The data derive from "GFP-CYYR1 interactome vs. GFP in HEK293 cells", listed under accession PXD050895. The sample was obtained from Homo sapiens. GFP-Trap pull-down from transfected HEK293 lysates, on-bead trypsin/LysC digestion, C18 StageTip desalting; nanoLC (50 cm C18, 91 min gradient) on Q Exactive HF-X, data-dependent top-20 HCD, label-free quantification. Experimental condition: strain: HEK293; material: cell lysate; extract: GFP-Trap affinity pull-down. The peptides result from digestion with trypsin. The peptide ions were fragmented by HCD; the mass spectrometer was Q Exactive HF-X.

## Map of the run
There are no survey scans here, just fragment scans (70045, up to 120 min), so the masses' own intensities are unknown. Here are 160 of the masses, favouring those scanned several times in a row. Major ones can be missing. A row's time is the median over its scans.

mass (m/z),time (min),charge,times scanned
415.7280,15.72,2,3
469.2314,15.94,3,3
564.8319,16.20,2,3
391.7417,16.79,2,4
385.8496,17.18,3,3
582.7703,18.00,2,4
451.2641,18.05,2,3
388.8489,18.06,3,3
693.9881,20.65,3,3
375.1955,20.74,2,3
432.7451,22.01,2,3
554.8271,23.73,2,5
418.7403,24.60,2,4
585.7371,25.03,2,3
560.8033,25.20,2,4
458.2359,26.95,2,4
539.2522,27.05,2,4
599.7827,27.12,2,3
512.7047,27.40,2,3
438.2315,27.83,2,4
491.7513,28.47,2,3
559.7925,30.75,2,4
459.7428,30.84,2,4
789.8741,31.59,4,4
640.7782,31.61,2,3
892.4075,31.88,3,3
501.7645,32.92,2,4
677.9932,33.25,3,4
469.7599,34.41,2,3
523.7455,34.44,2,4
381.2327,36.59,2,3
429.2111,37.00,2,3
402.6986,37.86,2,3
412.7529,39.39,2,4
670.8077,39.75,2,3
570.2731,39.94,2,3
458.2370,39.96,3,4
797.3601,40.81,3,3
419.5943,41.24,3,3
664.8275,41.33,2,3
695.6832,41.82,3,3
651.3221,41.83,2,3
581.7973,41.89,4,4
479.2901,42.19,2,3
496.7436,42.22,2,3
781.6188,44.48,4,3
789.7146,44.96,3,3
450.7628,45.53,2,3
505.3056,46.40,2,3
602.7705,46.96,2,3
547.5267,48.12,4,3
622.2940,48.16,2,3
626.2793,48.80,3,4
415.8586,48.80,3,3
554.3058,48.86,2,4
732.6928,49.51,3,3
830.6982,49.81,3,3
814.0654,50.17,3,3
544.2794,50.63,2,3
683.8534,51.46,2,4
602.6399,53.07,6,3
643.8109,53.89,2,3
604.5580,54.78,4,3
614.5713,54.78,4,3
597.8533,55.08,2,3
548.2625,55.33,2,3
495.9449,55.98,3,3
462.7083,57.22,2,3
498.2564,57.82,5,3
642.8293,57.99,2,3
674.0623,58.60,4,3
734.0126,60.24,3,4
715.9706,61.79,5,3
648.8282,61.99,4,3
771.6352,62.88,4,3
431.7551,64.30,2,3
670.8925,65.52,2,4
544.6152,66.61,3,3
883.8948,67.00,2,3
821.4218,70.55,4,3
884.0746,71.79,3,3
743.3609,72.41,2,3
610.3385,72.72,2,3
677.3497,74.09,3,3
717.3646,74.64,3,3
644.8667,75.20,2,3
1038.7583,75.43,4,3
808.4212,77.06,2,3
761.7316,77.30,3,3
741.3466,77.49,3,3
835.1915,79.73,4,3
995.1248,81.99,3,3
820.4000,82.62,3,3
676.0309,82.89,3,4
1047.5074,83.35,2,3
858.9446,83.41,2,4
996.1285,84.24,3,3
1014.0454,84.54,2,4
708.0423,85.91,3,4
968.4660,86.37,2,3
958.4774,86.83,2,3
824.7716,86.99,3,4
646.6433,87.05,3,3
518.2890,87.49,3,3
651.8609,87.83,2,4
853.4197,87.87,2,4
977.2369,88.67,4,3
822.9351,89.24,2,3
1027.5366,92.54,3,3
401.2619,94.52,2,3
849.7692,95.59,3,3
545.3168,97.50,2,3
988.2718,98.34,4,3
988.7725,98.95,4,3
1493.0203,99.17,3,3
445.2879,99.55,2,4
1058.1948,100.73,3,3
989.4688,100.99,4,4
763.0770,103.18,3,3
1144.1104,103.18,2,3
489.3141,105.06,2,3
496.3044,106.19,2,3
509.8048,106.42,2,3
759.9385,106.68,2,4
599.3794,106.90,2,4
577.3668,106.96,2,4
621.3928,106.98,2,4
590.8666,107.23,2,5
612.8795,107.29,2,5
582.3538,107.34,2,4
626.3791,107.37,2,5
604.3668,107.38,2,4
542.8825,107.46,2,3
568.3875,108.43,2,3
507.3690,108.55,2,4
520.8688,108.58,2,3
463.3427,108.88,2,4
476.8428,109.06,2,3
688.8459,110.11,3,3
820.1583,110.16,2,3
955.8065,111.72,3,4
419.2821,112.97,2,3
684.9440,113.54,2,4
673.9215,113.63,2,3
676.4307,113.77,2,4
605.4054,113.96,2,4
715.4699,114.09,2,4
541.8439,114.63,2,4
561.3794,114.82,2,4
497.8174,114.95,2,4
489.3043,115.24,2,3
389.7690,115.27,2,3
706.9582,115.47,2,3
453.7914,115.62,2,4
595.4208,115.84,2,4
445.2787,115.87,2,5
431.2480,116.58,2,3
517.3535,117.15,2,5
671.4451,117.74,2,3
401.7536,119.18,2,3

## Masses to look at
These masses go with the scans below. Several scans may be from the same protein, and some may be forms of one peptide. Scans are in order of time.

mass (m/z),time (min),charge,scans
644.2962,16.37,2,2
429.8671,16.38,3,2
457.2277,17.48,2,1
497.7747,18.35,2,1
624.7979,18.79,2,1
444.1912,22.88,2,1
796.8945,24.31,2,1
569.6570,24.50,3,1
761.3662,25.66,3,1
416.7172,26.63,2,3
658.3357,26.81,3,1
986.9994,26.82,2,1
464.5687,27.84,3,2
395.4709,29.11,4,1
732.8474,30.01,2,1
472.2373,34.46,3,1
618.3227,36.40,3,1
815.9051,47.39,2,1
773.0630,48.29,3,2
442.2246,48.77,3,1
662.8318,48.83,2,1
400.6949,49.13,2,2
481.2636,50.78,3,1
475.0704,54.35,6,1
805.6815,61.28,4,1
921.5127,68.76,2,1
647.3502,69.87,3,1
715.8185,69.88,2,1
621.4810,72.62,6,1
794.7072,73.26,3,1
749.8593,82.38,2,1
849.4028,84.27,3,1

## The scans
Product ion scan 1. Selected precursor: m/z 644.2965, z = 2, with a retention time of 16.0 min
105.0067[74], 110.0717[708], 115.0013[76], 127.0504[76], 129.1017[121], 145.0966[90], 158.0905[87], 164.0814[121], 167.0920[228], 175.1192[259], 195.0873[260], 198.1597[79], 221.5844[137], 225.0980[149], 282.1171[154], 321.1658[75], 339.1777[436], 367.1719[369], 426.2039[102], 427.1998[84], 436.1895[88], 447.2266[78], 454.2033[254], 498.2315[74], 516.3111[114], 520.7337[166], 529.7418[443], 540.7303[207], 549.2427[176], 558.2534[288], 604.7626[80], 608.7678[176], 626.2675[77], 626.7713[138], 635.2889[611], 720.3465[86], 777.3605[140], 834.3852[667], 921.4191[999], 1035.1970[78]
Fragment annotation: 175.1192 [y1 +R] | 447.2266 [y4 +SQG] | 720.3465 [y7 +GCI] | 777.3605 [y8 +G] | 834.3852 [y9 +G] | 921.4191 [y10 +S] | 529.7418 [y11^2 +H] | 558.2534 [y12^2 +G] | 367.1719 [b4] | 454.2033 [b5 +S] | 158.0905 [y1-NH3] | 520.7337 [y11-H2O^2] | 549.2427 [y12-H2O^2] | 436.1895 [b5-H2O] | 145.0966 [a2] | 339.1777 [a4] | 635.2889 [prec-H2O^2] | 167.0920 [int. GH-CO] | 195.0873 [int. GH] | 225.0980 [int. HS] | 282.1171 [int. GHS] | 110.0717 [immonium H]
Peptide: ATGHSGGGCISQGR
Assignment confidence: confident

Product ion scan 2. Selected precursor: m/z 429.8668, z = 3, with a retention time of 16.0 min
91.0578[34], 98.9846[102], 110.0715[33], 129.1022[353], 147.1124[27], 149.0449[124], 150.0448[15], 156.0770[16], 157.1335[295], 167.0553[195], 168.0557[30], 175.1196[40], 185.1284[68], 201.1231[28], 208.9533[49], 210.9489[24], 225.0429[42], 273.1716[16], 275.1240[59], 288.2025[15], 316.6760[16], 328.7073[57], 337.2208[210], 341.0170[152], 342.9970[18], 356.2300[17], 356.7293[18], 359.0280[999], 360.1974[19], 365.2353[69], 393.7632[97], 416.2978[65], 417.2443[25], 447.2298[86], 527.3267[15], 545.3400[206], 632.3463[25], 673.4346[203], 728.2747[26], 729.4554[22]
Fragment annotation: 175.1196 [y1 +R] | 360.1974 [y3 +QG] | 447.2298 [y4 +S] | 728.2747 [b9] | 110.0715 [immonium H]
Peptide: ATGHSGGGCISQGR
Assignment confidence: probable

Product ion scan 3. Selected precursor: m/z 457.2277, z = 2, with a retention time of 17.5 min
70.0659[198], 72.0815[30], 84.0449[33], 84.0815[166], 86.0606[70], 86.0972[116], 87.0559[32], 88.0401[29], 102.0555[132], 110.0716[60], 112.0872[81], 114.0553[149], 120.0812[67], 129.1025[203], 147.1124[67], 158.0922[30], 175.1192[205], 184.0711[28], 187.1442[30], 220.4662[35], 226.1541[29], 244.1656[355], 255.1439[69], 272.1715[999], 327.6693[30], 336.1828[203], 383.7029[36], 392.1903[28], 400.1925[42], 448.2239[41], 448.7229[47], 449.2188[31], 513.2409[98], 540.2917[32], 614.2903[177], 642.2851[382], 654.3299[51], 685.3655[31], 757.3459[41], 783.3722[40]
Fragment annotation: 175.1192 [y1 +R] | 272.1715 [y2 +P] | 336.1828 [y5^2 +NRE] | 114.0553 [b1 +(ac)-A] | 513.2409 [b4 +ENR] | 642.2851 [b5 +E] | 158.0922 [y1-NH3] | 255.1439 [y2-NH3] | 540.2917 [y4-NH3] | 654.3299 [y5-NH3] | 327.6693 [y5-NH3^2] | 783.3722 [y6-NH3] | 392.1903 [y6-NH3^2] | 86.0606 [a1] | 614.2903 [a5] | 448.2239 [prec-H2O^2] | 400.1925 [int. ENR] | 70.0659 [immonium P] | 84.0449 [immonium E-H2O] | 87.0559 [immonium N] | 102.0555 [immonium E] | 112.0872 [immonium R-NH3] | 448.7229 [prec-H2O^2 M+1]
Peptide: (ac)-AENREPR
Assignment confidence: confident

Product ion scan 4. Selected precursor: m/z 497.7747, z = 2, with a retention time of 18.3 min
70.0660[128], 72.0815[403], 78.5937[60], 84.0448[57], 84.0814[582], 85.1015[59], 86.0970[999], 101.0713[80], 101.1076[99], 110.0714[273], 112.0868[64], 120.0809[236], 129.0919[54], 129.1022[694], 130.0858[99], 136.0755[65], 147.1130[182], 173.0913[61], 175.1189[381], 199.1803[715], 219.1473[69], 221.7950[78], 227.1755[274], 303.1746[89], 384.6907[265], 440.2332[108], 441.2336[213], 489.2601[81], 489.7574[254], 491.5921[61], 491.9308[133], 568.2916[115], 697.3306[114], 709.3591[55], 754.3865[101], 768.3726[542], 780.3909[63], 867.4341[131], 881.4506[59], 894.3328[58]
Fragment annotation: 175.1189 [y1 +R] | 303.1746 [y2 +Q] | 440.2332 [y3 +H] | 568.2916 [y4 +Q] | 697.3306 [y5 +E] | 768.3726 [y6 +A] | 384.6907 [y6^2] | 881.4506 [y7 +L] | 441.2336 [y7^2] | 227.1755 [b2 +LL] | 199.1803 [a2] | 489.2601 [prec-NH3^2] | 84.0448 [immonium E-H2O] | 86.0970 [immonium L/I] | 101.0713 [immonium Q] | 110.0714 [immonium H] | 112.0868 [immonium R-NH3]
Peptide: LLAEQHQR
Assignment confidence: confident

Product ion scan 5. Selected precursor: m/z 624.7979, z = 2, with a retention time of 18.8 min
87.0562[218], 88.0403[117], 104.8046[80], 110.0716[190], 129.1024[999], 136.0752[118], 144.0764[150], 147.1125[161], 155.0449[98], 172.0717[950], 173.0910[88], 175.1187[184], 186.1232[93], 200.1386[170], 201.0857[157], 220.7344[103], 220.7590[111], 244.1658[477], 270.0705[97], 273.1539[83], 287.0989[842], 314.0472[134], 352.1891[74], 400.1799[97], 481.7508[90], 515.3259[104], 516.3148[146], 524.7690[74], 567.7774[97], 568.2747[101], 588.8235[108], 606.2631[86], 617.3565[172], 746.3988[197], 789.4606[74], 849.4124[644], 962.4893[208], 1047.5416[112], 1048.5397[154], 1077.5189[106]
Fragment annotation: 147.1125 [y1 +K] | 244.1658 [y2 +P] | 516.3148 [y5 +SGK] | 617.3565 [y6 +T] | 746.3988 [y7 +E] | 849.4124 [y8 +C] | 962.4893 [y9 +I] | 481.7508 [y9^2] | 1077.5189 [y10 +D] | 567.7774 [y11^2 +G] | 172.0717 [b2 +NG] | 287.0989 [b3 +D] | 400.1799 [b4 +I] | 129.1024 [y1-H2O] | 155.0449 [b2-NH3] | 270.0705 [b3-NH3] | 87.0562 [a1] | 144.0764 [a2] | 186.1232 [int. GK] | 273.1539 [int. SGK] | 88.0403 [immonium D] | 568.2747 [y11^2 M+1]
Peptide: NGDICETSGKPK
Assignment confidence: confident

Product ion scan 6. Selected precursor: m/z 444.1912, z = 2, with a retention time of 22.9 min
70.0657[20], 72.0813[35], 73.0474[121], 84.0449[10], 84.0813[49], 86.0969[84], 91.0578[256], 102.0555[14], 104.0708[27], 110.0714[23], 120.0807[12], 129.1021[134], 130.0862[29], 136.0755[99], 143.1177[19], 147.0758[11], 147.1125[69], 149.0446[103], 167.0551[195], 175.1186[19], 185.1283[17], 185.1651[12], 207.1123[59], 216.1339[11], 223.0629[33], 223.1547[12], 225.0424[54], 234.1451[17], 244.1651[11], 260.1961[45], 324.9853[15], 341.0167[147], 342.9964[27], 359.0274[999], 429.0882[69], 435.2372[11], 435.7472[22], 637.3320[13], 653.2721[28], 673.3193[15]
Fragment annotation: 147.1125 [y1 +K] | 653.2721 [y7] | 129.1021 [y1-H2O] | 130.0862 [y1-NH3] | 207.1123 [a2] | 84.0813 [immonium K-NH3] | 136.0755 [immonium Y]
Peptide: AYGGSMCAK
Assignment confidence: probable

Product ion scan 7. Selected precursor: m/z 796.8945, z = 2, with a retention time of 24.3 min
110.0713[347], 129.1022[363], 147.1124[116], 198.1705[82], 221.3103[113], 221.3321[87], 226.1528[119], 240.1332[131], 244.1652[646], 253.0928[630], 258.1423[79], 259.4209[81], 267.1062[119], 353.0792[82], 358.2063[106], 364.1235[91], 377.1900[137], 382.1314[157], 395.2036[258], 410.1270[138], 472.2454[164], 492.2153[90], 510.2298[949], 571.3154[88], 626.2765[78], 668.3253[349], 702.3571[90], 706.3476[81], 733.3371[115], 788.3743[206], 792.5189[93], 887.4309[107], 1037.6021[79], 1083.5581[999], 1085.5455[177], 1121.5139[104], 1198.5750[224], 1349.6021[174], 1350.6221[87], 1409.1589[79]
Fragment annotation: 147.1124 [y1 +K] | 244.1652 [y2 +P] | 358.2063 [y3 +N] | 472.2454 [y4 +N] | 571.3154 [y5 +V] | 702.3571 [y6 +M] | 887.4309 [y8 +GQ] | 1083.5581 [y10 +PV] | 1198.5750 [y11 +D] | 668.3253 [y12^2 +H] | 258.1423 [b2 +KE] | 395.2036 [b3 +H] | 510.2298 [b4 +D] | 706.3476 [b6 +PV] | 1121.5139 [b10] | 1349.6021 [b12 +NN] | 129.1022 [y1-H2O] | 226.1528 [y2-H2O] | 240.1332 [b2-H2O] | 377.1900 [b3-H2O] | 492.2153 [b4-H2O] | 788.3743 [prec-NH3^2] | 253.0928 [int. HD] | 267.1062 [int. EH] | 364.1235 [int. EHD-H2O] | 382.1314 [int. EHD] | 110.0713 [immonium H]
Peptide: KEHDPVGQMVNNPK
Assignment confidence: confident

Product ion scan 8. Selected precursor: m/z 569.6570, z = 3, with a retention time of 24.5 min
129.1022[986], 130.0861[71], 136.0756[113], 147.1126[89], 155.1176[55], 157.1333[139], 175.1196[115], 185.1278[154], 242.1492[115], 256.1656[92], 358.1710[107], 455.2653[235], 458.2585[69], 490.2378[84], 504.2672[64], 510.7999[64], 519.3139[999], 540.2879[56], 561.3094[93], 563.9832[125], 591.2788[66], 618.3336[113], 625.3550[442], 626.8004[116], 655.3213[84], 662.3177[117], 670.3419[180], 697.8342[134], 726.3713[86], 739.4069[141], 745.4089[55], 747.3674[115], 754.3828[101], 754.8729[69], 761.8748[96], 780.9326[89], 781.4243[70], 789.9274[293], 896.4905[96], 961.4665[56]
Fragment annotation: 147.1126 [y1 +K] | 519.3139 [y9^2] | 625.3550 [y11^2 +PD] | 739.4069 [y13^2 +LD] | 789.9274 [y14^2 +T] | 458.2585 [b4] | 670.3419 [b6 +PD] | 780.9326 [b14^2] | 129.1022 [y1-H2O] | 130.0861 [y1-NH3] | 510.7999 [y9-NH3^2] | 781.4243 [y14-NH3^2] | 563.9832 [prec-NH3^3] | 157.1333 [int. AI-CO] | 185.1278 [int. AI]
Peptide: KTLDPDPAIRRPAEK
Assignment confidence: probable

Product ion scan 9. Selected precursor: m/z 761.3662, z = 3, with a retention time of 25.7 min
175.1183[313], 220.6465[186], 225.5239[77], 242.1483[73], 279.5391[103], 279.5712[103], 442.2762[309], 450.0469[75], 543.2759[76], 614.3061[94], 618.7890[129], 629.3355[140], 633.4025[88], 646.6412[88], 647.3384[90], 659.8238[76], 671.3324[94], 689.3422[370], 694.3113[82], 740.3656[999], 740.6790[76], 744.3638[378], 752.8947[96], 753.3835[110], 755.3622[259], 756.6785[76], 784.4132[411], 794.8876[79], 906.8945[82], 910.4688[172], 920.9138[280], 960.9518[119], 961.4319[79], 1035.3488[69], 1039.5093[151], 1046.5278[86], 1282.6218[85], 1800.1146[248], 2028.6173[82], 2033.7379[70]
Fragment annotation: 175.1183 [y1 +R] | 442.2762 [y4 +PGL] | 1046.5278 [y10] | 794.8876 [y14^2] | 646.6412 [y17^3 +PHD] | 689.3422 [y18^3 +K] | 694.3113 [b6] | 618.7890 [b10^2] | 920.9138 [b16^2] | 960.9518 [y17-NH3^2] | 755.3622 [prec-H2O^3]
Peptide: SEKPHDRDRDGSFPSEPGLR
Assignment confidence: possible

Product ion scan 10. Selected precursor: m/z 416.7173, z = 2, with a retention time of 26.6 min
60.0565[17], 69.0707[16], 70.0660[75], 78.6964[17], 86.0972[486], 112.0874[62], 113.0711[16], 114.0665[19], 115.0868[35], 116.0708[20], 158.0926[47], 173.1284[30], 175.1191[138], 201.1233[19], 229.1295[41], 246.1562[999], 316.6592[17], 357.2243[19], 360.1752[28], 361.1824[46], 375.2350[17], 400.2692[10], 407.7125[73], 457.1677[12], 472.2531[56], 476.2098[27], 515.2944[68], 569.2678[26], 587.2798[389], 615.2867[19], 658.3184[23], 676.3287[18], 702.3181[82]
Fragment annotation: no ion series assigned
Peptide: unidentified

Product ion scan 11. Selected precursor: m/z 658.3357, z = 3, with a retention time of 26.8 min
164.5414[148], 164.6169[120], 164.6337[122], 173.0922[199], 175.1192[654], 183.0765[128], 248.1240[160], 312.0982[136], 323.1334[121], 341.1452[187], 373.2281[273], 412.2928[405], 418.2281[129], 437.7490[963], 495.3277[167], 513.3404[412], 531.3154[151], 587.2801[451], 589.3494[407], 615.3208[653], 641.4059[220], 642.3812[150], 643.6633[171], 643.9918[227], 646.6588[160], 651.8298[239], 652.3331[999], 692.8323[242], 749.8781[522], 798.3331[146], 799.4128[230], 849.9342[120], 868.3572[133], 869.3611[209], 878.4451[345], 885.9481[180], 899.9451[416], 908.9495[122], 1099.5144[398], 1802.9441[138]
Fragment annotation: 175.1192 [y1 +R] | 589.3494 [y5] | 373.2281 [y6^2 +R] | 437.7490 [y7^2 +E] | 651.8298 [y12^2] | 615.3208 [y18^3] | 1099.5144 [b12] | 692.8323 [b14^2 +ER] | 899.9451 [b18^2] | 749.8781 [y14-NH3^2] | 799.4128 [y15-NH3^2] | 849.9342 [y16-NH3^2] | 878.4451 [y17-NH3^2] | 183.0765 [b2-H2O] | 341.1452 [b4-H2O] | 173.0922 [a2] | 652.3331 [prec-H2O^3]
Peptide: EAGTVGRGGGQEERPFVAR
Assignment confidence: probable

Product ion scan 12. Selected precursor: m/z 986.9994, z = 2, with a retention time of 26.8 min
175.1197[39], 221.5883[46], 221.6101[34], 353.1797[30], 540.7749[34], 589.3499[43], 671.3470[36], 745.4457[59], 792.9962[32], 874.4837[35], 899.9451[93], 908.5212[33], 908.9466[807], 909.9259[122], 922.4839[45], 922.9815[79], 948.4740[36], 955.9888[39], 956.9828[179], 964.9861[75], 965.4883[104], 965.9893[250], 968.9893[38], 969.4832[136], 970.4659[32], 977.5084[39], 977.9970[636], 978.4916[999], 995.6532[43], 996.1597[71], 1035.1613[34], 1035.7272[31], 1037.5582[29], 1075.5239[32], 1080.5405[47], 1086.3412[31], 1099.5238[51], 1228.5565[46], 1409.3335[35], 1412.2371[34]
Same neutral mass as scan 11, at another charge and at about the same time. Shared peaks include that scan's b12, b18^2, y1 and y5.
Fragment annotation: 175.1197 [y1 +R] | 589.3499 [y5] | 745.4457 [y6 +R] | 874.4837 [y7 +E] | 922.4839 [y18^2] | 671.3470 [b7] | 970.4659 [b11] | 1099.5238 [b12 +E] | 1228.5565 [b13 +E] | 899.9451 [b18^2] | 977.9970 [prec-H2O^2] | 978.4916 [prec-NH3^2] | 922.9815 [y18^2 M+1]
Peptide: EAGTVGRGGGQEERPFVAR
Assignment confidence: probable

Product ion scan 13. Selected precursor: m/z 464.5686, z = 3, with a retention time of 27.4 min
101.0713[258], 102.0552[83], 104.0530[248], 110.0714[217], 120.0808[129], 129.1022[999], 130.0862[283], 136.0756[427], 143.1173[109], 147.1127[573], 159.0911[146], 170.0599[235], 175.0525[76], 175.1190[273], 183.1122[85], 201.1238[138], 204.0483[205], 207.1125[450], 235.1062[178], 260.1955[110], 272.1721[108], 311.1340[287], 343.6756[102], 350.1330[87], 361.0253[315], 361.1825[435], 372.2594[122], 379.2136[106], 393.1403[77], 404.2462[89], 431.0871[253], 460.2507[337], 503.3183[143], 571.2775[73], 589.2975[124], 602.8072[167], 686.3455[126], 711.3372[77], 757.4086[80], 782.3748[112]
Fragment annotation: no ion series assigned
Peptide: unassigned

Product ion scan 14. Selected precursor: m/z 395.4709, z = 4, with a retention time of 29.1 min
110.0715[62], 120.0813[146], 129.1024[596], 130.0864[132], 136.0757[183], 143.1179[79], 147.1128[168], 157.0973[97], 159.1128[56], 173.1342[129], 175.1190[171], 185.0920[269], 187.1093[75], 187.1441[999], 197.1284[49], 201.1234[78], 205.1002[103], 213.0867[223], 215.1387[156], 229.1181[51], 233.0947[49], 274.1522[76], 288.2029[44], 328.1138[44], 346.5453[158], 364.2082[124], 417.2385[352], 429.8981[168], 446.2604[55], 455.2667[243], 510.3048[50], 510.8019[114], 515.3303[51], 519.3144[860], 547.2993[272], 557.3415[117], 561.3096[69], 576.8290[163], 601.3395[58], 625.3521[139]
Against scan 8, this peptide measures about 128.09 Da lighter. Shared peaks include that scan's y1, y9^2 and y11^2.
Fragment annotation: 147.1128 [y1 +K] | 519.3144 [y9^2] | 346.5453 [y9^3] | 576.8290 [y10^2 +D] | 625.3521 [y11^2 +P] | 417.2385 [y11^3] | 215.1387 [b2 +TL] | 129.1024 [y1-H2O] | 130.0864 [y1-NH3] | 510.3048 [y9-H2O^2] | 510.8019 [y9-NH3^2] | 197.1284 [b2-H2O] | 187.1441 [a2] | 185.0920 [int. DP-CO] | 201.1234 [int. LD-CO] | 213.0867 [int. DP] | 229.1181 [int. LD] | 328.1138 [int. DPD]
Peptide: TLDPDPAIRRPAEK
Assignment confidence: probable

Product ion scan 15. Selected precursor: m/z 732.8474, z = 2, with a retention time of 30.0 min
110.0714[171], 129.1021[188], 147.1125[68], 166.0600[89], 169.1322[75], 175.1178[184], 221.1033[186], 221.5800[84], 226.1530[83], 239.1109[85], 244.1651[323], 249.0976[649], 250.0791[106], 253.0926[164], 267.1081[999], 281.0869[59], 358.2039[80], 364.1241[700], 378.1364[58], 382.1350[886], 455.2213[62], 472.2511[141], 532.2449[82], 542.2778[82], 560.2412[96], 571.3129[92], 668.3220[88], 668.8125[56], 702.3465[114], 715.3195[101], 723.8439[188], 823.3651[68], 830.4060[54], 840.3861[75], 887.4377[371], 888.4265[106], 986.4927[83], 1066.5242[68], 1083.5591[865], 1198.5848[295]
Against scan 7, the neutral mass is about 128.09 Da lighter. Recurring here: that scan's y3, y4, y5, y6, y8, y10, y11 and y12^2. Shifted by that mass: that scan's b3 to 267.1081 (b2 here), b4 to 382.1350 (b3 here).
Fragment annotation: 147.1125 [y1 +K] | 244.1651 [y2 +P] | 358.2039 [y3 +N] | 472.2511 [y4 +N] | 571.3129 [y5 +V] | 702.3465 [y6 +M] | 830.4060 [y7 +Q] | 887.4377 [y8 +G] | 986.4927 [y9 +V] | 1083.5591 [y10 +P] | 542.2778 [y10^2] | 1198.5848 [y11 +D] | 668.3220 [y12^2 +H] | 267.1081 [b2 +EH] | 382.1350 [b3 +D] | 129.1021 [y1-H2O] | 226.1530 [y2-H2O] | 455.2213 [y4-NH3] | 1066.5242 [y10-NH3] | 249.0976 [b2-H2O] | 364.1241 [b3-H2O] | 560.2412 [b5-H2O] | 239.1109 [a2] | 723.8439 [prec-H2O^2] | 253.0926 [int. HD] | 110.0714 [immonium H]
Peptide: EHDPVGQMVNNPK
Assignment confidence: confident

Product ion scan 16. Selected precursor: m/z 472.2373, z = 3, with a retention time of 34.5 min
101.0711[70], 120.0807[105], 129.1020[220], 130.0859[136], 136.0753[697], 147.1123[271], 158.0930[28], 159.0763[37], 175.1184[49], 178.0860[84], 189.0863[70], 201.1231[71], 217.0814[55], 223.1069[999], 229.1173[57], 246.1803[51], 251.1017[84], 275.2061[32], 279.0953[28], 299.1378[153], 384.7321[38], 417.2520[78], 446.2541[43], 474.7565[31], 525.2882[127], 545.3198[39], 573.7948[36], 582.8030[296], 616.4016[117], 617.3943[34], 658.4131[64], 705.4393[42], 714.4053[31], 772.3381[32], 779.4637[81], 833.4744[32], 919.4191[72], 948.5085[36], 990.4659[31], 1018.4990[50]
Fragment annotation: 147.1123 [y1 +K] | 246.1803 [y2 +V] | 705.4393 [y6] | 417.2520 [y7^2 +Q] | 525.2882 [y9^2 +TD] | 582.8030 [y10^2 +D] | 251.1017 [b2 +SY] | 129.1020 [y1-H2O] | 130.0859 [y1-NH3] | 573.7948 [y10-H2O^2] | 223.1069 [a2] | 189.0863 [int. DT-CO] | 217.0814 [int. DT] | 279.0953 [int. YD] | 101.0711 [immonium Q] | 120.0807 [immonium F] | 136.0753 [immonium Y]
Peptide: SYDTDQGRVFVK
Assignment confidence: confident

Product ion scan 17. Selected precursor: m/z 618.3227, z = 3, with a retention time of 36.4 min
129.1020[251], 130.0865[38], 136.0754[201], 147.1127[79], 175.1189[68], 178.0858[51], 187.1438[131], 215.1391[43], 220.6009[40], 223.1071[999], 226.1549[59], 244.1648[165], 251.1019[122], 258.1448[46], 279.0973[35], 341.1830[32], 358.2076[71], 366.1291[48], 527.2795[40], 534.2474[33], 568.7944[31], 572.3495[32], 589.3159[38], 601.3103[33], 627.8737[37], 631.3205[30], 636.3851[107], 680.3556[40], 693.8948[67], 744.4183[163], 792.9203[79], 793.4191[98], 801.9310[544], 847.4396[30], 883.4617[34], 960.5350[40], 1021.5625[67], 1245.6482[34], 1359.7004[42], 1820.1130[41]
Compared with scan 16, this peptide measures about 438.26 Da heavier. The peaks in common include that scan's b2 and y1. Moved by the same mass, divided by the ion's charge: scan 16's y7^2 to 636.3851 (y11^2 here), y9^2 to 744.4183 (y13^2 here), y10^2 to 801.9310 (y14^2 here).
Fragment annotation: 147.1127 [y1 +K] | 244.1648 [y2 +P] | 358.2076 [y3 +N] | 572.3495 [y10^2] | 636.3851 [y11^2 +Q] | 693.8948 [y12^2 +D] | 744.4183 [y13^2 +T] | 801.9310 [y14^2 +D] | 883.4617 [y15^2 +Y] | 251.1019 [b2 +SY] | 366.1291 [b3 +D] | 129.1020 [y1-H2O] | 130.0865 [y1-NH3] | 226.1549 [y2-H2O] | 341.1830 [y3-NH3] | 627.8737 [y11-NH3^2] | 792.9203 [y14-H2O^2] | 793.4191 [y14-NH3^2] | 223.1071 [a2] | 279.0973 [int. YD] | 136.0754 [immonium Y]
Peptide: SYDTDQGRVFVKVNPK
Assignment confidence: confident

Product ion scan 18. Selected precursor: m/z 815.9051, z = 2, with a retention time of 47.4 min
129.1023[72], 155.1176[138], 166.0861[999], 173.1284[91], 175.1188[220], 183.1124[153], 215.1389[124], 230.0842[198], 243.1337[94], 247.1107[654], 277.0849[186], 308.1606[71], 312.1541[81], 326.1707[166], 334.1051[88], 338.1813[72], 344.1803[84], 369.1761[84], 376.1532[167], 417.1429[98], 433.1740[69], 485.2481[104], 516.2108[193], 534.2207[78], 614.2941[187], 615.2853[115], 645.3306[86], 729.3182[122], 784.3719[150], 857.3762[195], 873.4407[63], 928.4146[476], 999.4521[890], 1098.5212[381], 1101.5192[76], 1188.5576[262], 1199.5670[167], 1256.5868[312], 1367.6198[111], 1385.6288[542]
Fragment annotation: 175.1188 [y1 +R] | 645.3306 [y6] | 873.4407 [y8 +DI] | 1101.5192 [y10 +NN] | 1188.5576 [y11 +S] | 243.1337 [b2 +EL] | 344.1803 [b3 +T] | 326.1707 [b3-H2O] | 215.1389 [a2]
Peptide: ELTVSNNDINEAGVR
Assignment confidence: confident

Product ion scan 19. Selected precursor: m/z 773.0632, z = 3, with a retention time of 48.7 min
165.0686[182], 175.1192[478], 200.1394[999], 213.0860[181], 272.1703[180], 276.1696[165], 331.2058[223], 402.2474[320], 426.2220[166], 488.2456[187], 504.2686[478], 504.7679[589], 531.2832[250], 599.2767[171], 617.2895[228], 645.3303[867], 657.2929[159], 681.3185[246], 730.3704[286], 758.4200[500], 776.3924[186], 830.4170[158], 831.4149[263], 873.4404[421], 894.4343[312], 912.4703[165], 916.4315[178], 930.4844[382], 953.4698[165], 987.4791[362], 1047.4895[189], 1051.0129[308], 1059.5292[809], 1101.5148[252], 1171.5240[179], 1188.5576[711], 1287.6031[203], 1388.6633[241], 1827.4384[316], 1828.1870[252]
Against scan 18, the neutral mass is about 686.37 Da heavier. Recurring here: scan 18's y1, y6, y8, y10 and y11.
Fragment annotation: 175.1192 [y1 +R] | 331.2058 [y3 +GV] | 402.2474 [y4 +A] | 531.2832 [y5 +E] | 645.3303 [y6 +N] | 758.4200 [y7 +I] | 873.4404 [y8 +D] | 987.4791 [y9 +N] | 1101.5148 [y10 +N] | 1188.5576 [y11 +S] | 1287.6031 [y12 +V] | 1388.6633 [y13 +T] | 953.4698 [y17^2] | 1059.5292 [y19^2 +PD] | 200.1394 [b2 +AK] | 1171.5240 [y11-NH3] | 1051.0129 [y19-NH3^2] | 912.4703 [b8-NH3] | 213.0860 [int. PD] | 276.1696 [int. FK] | 488.2456 [int. KPDF] | 617.2895 [int. PDFKE] | 730.3704 [int. PDFKEL]
Peptide: AKPDFKELTVSNNDINEAGVR
Assignment confidence: confident

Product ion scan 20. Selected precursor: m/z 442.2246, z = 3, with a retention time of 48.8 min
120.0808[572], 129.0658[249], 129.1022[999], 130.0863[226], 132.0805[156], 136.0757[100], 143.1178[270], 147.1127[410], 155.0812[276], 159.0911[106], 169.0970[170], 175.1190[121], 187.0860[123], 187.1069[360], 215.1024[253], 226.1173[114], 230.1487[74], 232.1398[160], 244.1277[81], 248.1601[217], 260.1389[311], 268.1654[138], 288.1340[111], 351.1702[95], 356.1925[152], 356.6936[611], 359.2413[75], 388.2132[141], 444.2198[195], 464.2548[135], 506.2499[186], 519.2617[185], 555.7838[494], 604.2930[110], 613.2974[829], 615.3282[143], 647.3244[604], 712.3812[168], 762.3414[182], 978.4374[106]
Fragment annotation: 147.1127 [y1 +K] | 248.1601 [y2 +T] | 351.1702 [y3 +C] | 464.2548 [y4 +L] | 506.2499 [y8^2] | 555.7838 [y9^2 +V] | 613.2974 [y10^2 +D] | 215.1024 [b2 +VD] | 129.1022 [y1-H2O] | 130.0863 [y1-NH3] | 230.1487 [y2-H2O] | 604.2930 [y10-H2O^2] | 187.1069 [a2] | 120.0808 [immonium F]
Peptide: VDVFREDLCTK
Assignment confidence: confident

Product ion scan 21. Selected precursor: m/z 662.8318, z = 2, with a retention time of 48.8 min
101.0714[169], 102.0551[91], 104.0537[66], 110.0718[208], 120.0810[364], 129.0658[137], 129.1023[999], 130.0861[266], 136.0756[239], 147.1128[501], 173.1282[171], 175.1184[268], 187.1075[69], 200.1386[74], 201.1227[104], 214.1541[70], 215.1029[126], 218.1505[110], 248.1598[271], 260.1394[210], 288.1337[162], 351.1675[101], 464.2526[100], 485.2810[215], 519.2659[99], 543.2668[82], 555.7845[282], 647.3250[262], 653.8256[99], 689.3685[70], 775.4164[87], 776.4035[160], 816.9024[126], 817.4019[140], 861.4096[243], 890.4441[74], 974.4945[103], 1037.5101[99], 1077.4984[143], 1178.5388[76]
Same neutral mass as scan 20, in a different charge state and at about the same time. Recurring here: that scan's b2, y1, y2, y3, y4 and y9^2.
Fragment annotation: 147.1128 [y1 +K] | 248.1598 [y2 +T] | 351.1675 [y3 +C] | 464.2526 [y4 +L] | 555.7845 [y9^2] | 215.1029 [b2 +VD] | 861.4096 [b7] | 974.4945 [b8 +L] | 1077.4984 [b9 +C] | 1178.5388 [b10 +T] | 129.1023 [y1-H2O] | 130.0861 [y1-NH3] | 187.1075 [a2] | 653.8256 [prec-H2O^2] | 102.0551 [immonium E] | 120.0810 [immonium F]
Peptide: VDVFREDLCTK
Assignment confidence: confident

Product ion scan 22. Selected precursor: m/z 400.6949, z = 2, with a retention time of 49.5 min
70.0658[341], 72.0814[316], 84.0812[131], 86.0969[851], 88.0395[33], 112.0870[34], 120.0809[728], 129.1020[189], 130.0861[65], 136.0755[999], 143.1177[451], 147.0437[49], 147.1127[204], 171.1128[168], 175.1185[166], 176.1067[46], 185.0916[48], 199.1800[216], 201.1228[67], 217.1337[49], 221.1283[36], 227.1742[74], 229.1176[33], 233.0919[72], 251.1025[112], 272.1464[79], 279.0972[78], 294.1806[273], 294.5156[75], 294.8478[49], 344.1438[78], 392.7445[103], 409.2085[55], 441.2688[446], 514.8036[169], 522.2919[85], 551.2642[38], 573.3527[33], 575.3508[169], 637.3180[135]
Fragment annotation: no ion series assigned
Peptide: no reliable match

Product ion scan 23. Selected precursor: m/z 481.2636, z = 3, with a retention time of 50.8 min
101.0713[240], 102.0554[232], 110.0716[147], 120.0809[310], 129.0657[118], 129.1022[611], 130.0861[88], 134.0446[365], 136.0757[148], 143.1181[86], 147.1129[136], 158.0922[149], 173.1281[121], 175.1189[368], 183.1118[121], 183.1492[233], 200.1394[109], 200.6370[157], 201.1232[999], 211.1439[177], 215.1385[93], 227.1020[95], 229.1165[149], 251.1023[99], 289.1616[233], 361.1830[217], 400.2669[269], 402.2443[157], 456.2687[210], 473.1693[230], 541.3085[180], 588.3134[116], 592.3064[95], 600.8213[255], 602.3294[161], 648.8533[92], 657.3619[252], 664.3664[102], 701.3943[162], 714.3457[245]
Fragment annotation: 175.1189 [y1 +R] | 361.1830 [y3 +GE] | 588.3134 [y5 +NL] | 600.8213 [y10^2] | 657.3619 [y11^2 +I] | 129.0657 [b2 +GA] | 541.3085 [b10^2] | 158.0922 [y1-NH3] | 592.3064 [y10-NH3^2] | 648.8533 [y11-NH3^2] | 101.0713 [a2] | 102.0554 [immonium E]
Peptide: GAIVRDLENLGER
Assignment confidence: probable

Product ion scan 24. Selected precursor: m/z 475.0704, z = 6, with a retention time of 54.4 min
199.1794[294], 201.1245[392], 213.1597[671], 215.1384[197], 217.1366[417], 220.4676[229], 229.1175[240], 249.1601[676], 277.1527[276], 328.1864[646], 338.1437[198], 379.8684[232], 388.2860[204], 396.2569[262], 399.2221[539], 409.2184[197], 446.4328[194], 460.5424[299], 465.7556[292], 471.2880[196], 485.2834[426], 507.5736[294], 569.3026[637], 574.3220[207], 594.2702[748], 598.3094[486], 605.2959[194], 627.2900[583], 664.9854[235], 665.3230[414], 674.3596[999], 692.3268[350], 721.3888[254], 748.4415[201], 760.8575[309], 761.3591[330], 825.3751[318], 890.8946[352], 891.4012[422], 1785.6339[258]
Fragment annotation: 569.3026 [y10^2] | 379.8684 [y10^3] | 692.3268 [y12^2 +MD] | 760.8575 [y13^2 +H] | 507.5736 [y13^3] | 825.3751 [y14^2 +E] | 890.8946 [y15^2 +M] | 594.2702 [y15^3] | 627.2900 [y16^3 +V] | 664.9854 [y17^3 +L] | 213.1597 [b2 +VL] | 328.1864 [b3 +D] | 399.2221 [b4 +A] | 201.1245 [y2-NH3] | 409.2184 [y4-NH3] | 229.1175 [int. LD] | 665.3230 [y17^3 M+1] | 761.3591 [y13^2 M+1] | 891.4012 [y15^2 M+1]
Peptide: VLDAPGGGSVLVMEHMDMRHLSSHAAK
Assignment confidence: probable

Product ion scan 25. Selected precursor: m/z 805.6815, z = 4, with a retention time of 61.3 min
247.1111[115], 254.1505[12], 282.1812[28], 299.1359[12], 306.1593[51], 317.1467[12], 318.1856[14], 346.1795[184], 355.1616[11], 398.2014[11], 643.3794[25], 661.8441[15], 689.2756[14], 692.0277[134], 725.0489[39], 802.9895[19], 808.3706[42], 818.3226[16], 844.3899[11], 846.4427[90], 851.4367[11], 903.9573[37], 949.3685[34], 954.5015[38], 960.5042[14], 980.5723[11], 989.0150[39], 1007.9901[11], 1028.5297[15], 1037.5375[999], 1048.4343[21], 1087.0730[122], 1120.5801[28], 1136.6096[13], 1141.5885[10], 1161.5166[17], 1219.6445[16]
Fragment annotation: 306.1593 [y2 +MR] | 689.2756 [y5 +HMD] | 818.3226 [y6 +E] | 949.3685 [y7 +M] | 1048.4343 [y8 +V] | 1161.5166 [y9 +L] | 808.3706 [y15^2] | 317.1467 [b3 +TNT] | 643.3794 [b6 +VKV] | 802.9895 [b15^2] | 980.5723 [b20^2] | 299.1359 [b3-H2O] | 398.2014 [b4-H2O]
Peptide: TNTVKVPKPIKVLDAPGGGSVLVMEHMDMR
Assignment confidence: probable

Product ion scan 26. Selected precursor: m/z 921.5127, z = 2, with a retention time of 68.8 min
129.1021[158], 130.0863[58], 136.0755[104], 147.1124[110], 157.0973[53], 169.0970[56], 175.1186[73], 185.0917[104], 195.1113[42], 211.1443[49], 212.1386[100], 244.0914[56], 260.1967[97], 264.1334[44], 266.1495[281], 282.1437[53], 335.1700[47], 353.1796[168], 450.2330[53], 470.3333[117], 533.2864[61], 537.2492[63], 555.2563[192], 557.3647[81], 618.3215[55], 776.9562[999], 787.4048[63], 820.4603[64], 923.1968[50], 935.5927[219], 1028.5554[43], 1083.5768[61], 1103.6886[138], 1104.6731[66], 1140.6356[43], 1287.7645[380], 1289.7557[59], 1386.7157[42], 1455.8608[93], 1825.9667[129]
Fragment annotation: 147.1124 [y1 +K] | 260.1967 [y2 +I] | 470.3333 [y4 +PI] | 557.3647 [y5 +S] | 935.5927 [y9] | 1103.6886 [y11 +PA] | 1287.7645 [y13 +PS] | 1455.8608 [y15 +PA] | 776.9562 [y16^2 +P] | 555.2563 [b6] | 129.1021 [y1-H2O] | 130.0863 [y1-NH3] | 537.2492 [b6-H2O] | 157.0973 [int. SP-CO] | 169.0970 [int. PA] | 185.0917 [int. SP] | 195.1113 [int. PP] | 211.1443 [int. PI] | 264.1334 [int. SPP-H2O] | 266.1495 [int. PPA] | 282.1437 [int. SPP] | 353.1796 [int. ASPP] | 450.2330 [int. PPAPS]
Peptide: MASPPAPSPAPPAISPIIK
Assignment confidence: confident

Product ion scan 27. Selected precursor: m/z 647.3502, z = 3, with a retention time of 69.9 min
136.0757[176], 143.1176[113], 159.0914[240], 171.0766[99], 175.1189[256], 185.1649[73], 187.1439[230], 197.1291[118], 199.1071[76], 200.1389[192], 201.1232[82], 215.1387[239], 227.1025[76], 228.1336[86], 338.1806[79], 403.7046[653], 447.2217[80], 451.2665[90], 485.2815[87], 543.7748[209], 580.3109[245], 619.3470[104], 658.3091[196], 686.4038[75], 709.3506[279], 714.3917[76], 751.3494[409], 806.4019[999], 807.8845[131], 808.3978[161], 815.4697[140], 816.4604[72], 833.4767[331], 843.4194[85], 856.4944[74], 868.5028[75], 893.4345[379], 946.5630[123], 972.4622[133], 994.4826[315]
Fragment annotation: 175.1189 [y1 +R] | 338.1806 [y2 +Y] | 451.2665 [y3 +L] | 580.3109 [y4 +E] | 709.3506 [y5 +E] | 806.4019 [y6 +P] | 403.7046 [y6^2] | 893.4345 [y7 +S] | 447.2217 [y7^2] | 994.4826 [y8 +T] | 215.1387 [b2 +IT] | 686.4038 [b6] | 833.4767 [b7 +F] | 946.5630 [b8 +L] | 197.1291 [b2-H2O] | 815.4697 [b7-H2O] | 187.1439 [a2] | 199.1071 [int. PE-CO] | 227.1025 [int. PE] | 136.0757 [immonium Y]
Peptide: ITLKETFLTSPEELYR
Assignment confidence: confident

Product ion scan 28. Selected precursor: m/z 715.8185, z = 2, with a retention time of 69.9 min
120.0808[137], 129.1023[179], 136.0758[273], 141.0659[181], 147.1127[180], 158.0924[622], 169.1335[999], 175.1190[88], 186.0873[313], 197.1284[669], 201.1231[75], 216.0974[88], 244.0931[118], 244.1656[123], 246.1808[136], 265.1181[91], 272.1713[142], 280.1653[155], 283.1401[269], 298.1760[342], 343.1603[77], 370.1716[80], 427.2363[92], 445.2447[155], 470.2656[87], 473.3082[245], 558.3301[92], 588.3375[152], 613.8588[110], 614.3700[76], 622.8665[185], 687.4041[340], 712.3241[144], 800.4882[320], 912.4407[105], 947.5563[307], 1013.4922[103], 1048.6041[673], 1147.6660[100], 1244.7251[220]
Fragment annotation: 147.1127 [y1 +K] | 244.1656 [y2 +P] | 470.2656 [y4 +PE] | 244.0931 [b2 +NE] | 129.1023 [y1-H2O] | 216.0974 [a2] | 120.0808 [immonium F] | 136.0758 [immonium Y]
Peptide: NEEYFMFPEPK
Assignment confidence: probable

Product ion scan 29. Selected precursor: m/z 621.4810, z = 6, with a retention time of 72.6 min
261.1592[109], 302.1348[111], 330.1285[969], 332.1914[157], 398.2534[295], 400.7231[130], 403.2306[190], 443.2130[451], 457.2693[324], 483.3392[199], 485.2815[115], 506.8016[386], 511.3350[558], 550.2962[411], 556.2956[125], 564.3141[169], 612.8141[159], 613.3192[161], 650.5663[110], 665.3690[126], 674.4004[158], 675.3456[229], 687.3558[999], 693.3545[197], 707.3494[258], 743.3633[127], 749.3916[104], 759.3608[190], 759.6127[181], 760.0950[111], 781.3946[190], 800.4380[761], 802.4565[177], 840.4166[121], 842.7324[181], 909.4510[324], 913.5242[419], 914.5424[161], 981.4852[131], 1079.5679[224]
Fragment annotation: 749.3916 [y6] | 707.3494 [y13^2] | 398.2534 [b3 +RLQ] | 511.3350 [b4 +L] | 674.4004 [b5 +Y] | 802.4565 [b6 +Q] | 485.2815 [y4-CH4SO] | 675.3456 [y13-CH4SO^2] | 840.4166 [y15-H2O^2] | 483.3392 [a4]
Peptide: RLQLYQLFHYLNHWNHFGSGYRGSSLNIM(ox)R
Assignment confidence: possible

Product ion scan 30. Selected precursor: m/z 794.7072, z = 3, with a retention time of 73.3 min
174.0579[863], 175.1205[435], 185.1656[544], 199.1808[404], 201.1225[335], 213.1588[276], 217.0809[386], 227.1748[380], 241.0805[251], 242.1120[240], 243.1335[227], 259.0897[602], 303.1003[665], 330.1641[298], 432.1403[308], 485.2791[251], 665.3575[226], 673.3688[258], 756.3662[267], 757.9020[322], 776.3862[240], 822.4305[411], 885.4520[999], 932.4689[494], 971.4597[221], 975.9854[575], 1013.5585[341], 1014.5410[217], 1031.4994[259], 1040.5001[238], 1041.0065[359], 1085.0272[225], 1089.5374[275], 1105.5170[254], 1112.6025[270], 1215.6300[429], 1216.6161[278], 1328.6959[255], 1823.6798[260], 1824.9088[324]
Fragment annotation: 175.1205 [y1 +R] | 673.3688 [y5] | 885.4520 [y7 +PD] | 1013.5585 [y8 +K] | 1112.6025 [y9 +V] | 1215.6300 [y10 +C] | 1328.6959 [y11 +L] | 757.9020 [y13^2 +SV] | 822.4305 [y14^2 +E] | 932.4689 [y16^2 +GY] | 975.9854 [y17^2 +S] | 1040.5001 [y18^2 +E] | 174.0579 [b1 +(ac)-M] | 303.1003 [b2 +E] | 432.1403 [b3 +E] | 1031.4994 [y18-H2O^2] | 185.1656 [int. VL-CO] | 213.1588 [int. VL] | 217.0809 [int. ES] | 241.0805 [int. EE-H2O] | 259.0897 [int. EE] | 1041.0065 [y18^2 M+1]
Peptide: (ac)-MEESGYESVLCVKPDVHVYR
Assignment confidence: confident

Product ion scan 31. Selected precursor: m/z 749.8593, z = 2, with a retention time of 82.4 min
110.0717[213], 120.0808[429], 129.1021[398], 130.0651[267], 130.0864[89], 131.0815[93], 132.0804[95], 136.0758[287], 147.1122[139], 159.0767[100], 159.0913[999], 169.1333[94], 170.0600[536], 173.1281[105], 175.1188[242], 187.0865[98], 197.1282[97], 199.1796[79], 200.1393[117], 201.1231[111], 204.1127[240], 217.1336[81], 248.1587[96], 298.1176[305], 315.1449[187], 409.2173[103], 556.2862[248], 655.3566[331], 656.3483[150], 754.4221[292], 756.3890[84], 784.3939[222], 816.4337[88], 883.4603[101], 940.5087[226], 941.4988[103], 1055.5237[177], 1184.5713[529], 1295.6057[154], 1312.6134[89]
Fragment annotation: 175.1188 [y1 +R] | 409.2173 [y3 +YA] | 556.2862 [y4 +F] | 655.3566 [y5 +V] | 754.4221 [y6 +V] | 940.5087 [y7 +W] | 1055.5237 [y8 +D] | 1184.5713 [y9 +E] | 1312.6134 [y10 +Q] | 315.1449 [b2 +WQ] | 1295.6057 [y10-NH3] | 298.1176 [b2-NH3] | 120.0808 [immonium F] | 136.0758 [immonium Y] | 159.0913 [immonium W]
Peptide: WQEDWVVFYAR
Assignment confidence: confident

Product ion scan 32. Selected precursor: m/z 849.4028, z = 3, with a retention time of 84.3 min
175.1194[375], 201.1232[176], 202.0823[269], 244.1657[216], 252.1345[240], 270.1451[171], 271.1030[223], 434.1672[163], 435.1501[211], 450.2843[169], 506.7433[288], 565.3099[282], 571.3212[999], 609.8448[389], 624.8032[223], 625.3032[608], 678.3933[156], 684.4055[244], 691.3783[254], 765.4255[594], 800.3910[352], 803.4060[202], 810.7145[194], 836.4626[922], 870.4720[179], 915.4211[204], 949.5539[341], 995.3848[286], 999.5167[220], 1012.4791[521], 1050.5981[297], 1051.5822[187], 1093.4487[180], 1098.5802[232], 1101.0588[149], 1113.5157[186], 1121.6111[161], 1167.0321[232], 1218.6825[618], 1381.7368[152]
Fragment annotation: 175.1194 [y1 +R] | 450.2843 [y3 +FK] | 565.3099 [y4 +D] | 678.3933 [y5 +I] | 765.4255 [y6 +S] | 836.4626 [y7 +A] | 949.5539 [y8 +I] | 1050.5981 [y9 +T] | 1218.6825 [y11 +PA] | 609.8448 [y11^2] | 1381.7368 [y12 +Y] | 691.3783 [y12^2] | 252.1345 [int. PAT-H2O] | 270.1451 [int. PAT]
Peptide: CSAIWSEDGCIYPATIASIDFKR
Assignment confidence: confident

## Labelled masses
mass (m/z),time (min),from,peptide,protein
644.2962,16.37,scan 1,ATGHSGGGCISQGR,FN3KRP
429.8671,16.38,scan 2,ATGHSGGGCISQGR,FN3KRP
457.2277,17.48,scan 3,(ac)-AENREPR,POP7
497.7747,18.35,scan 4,LLAEQHQR,SMARCAL1
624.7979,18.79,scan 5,NGDICETSGKPK,SMN1
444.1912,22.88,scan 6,AYGGSMCAK,RPL34
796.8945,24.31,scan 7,KEHDPVGQMVNNPK,CSE1L
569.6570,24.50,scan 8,KTLDPDPAIRRPAEK,CSE1L
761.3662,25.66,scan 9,SEKPHDRDRDGSFPSEPGLR (uncertain),"CDC42EP1, if the peptide is right"
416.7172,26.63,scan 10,unknown,-
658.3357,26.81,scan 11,EAGTVGRGGGQEERPFVAR,FN3KRP
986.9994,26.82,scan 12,EAGTVGRGGGQEERPFVAR,FN3KRP
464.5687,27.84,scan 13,unknown,-
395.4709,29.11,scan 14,TLDPDPAIRRPAEK,CSE1L
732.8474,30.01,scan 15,EHDPVGQMVNNPK,CSE1L
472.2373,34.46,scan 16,SYDTDQGRVFVK,FN3KRP
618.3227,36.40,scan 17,SYDTDQGRVFVKVNPK,FN3KRP
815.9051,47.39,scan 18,ELTVSNNDINEAGVR,RNH1
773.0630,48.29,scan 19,AKPDFKELTVSNNDINEAGVR,RNH1
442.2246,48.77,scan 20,VDVFREDLCTK,PSME1
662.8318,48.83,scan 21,VDVFREDLCTK,PSME1
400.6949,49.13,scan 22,unknown,-
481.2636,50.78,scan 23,GAIVRDLENLGER,MRPS6
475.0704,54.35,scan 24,VLDAPGGGSVLVMEHMDMRHLSSHAAK,FN3KRP
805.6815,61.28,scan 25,TNTVKVPKPIKVLDAPGGGSVLVMEHMDMR,FN3KRP
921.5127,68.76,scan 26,MASPPAPSPAPPAISPIIK,CDC42EP1
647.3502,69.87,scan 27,ITLKETFLTSPEELYR,AHSA1
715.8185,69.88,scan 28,NEEYFMFPEPK,MELK
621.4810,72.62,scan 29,RLQLYQLFHYLNHWNHFGSGYRGSSLNIM(ox)R (uncertain),"FN3KRP, if the peptide is right"
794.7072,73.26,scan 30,(ac)-MEESGYESVLCVKPDVHVYR,NECAP2
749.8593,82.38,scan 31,WQEDWVVFYAR,FN3KRP
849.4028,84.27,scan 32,CSAIWSEDGCIYPATIASIDFKR,SMN1

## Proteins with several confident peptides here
- Scans 1, 2, 11, 12, 16, 17, 24, 25 and 31: 7 peptides of Ketosamine-3-kinase (FN3KRP, Q9HA64). These scans cover residues 16-45, 65-102, 124-142 and 160-170 of its 309 residues. Scan 29 may belong here too.
- Scans 5 and 32: 2 peptides of Survival motor neuron protein (SMN1, Q16637). These scans cover residues 56-67 and 98-120 of its 294 residues.
- Scans 7, 8, 14 and 15: 4 peptides of Exportin-2 (CSE1L, P55060). These scans cover residues 17-31 and 912-925 of its 971 residues.
- Scans 18 and 19: 2 peptides of Ribonuclease inhibitor (RNH1, P13489). These scans cover residues 168-188 of its 461 residues.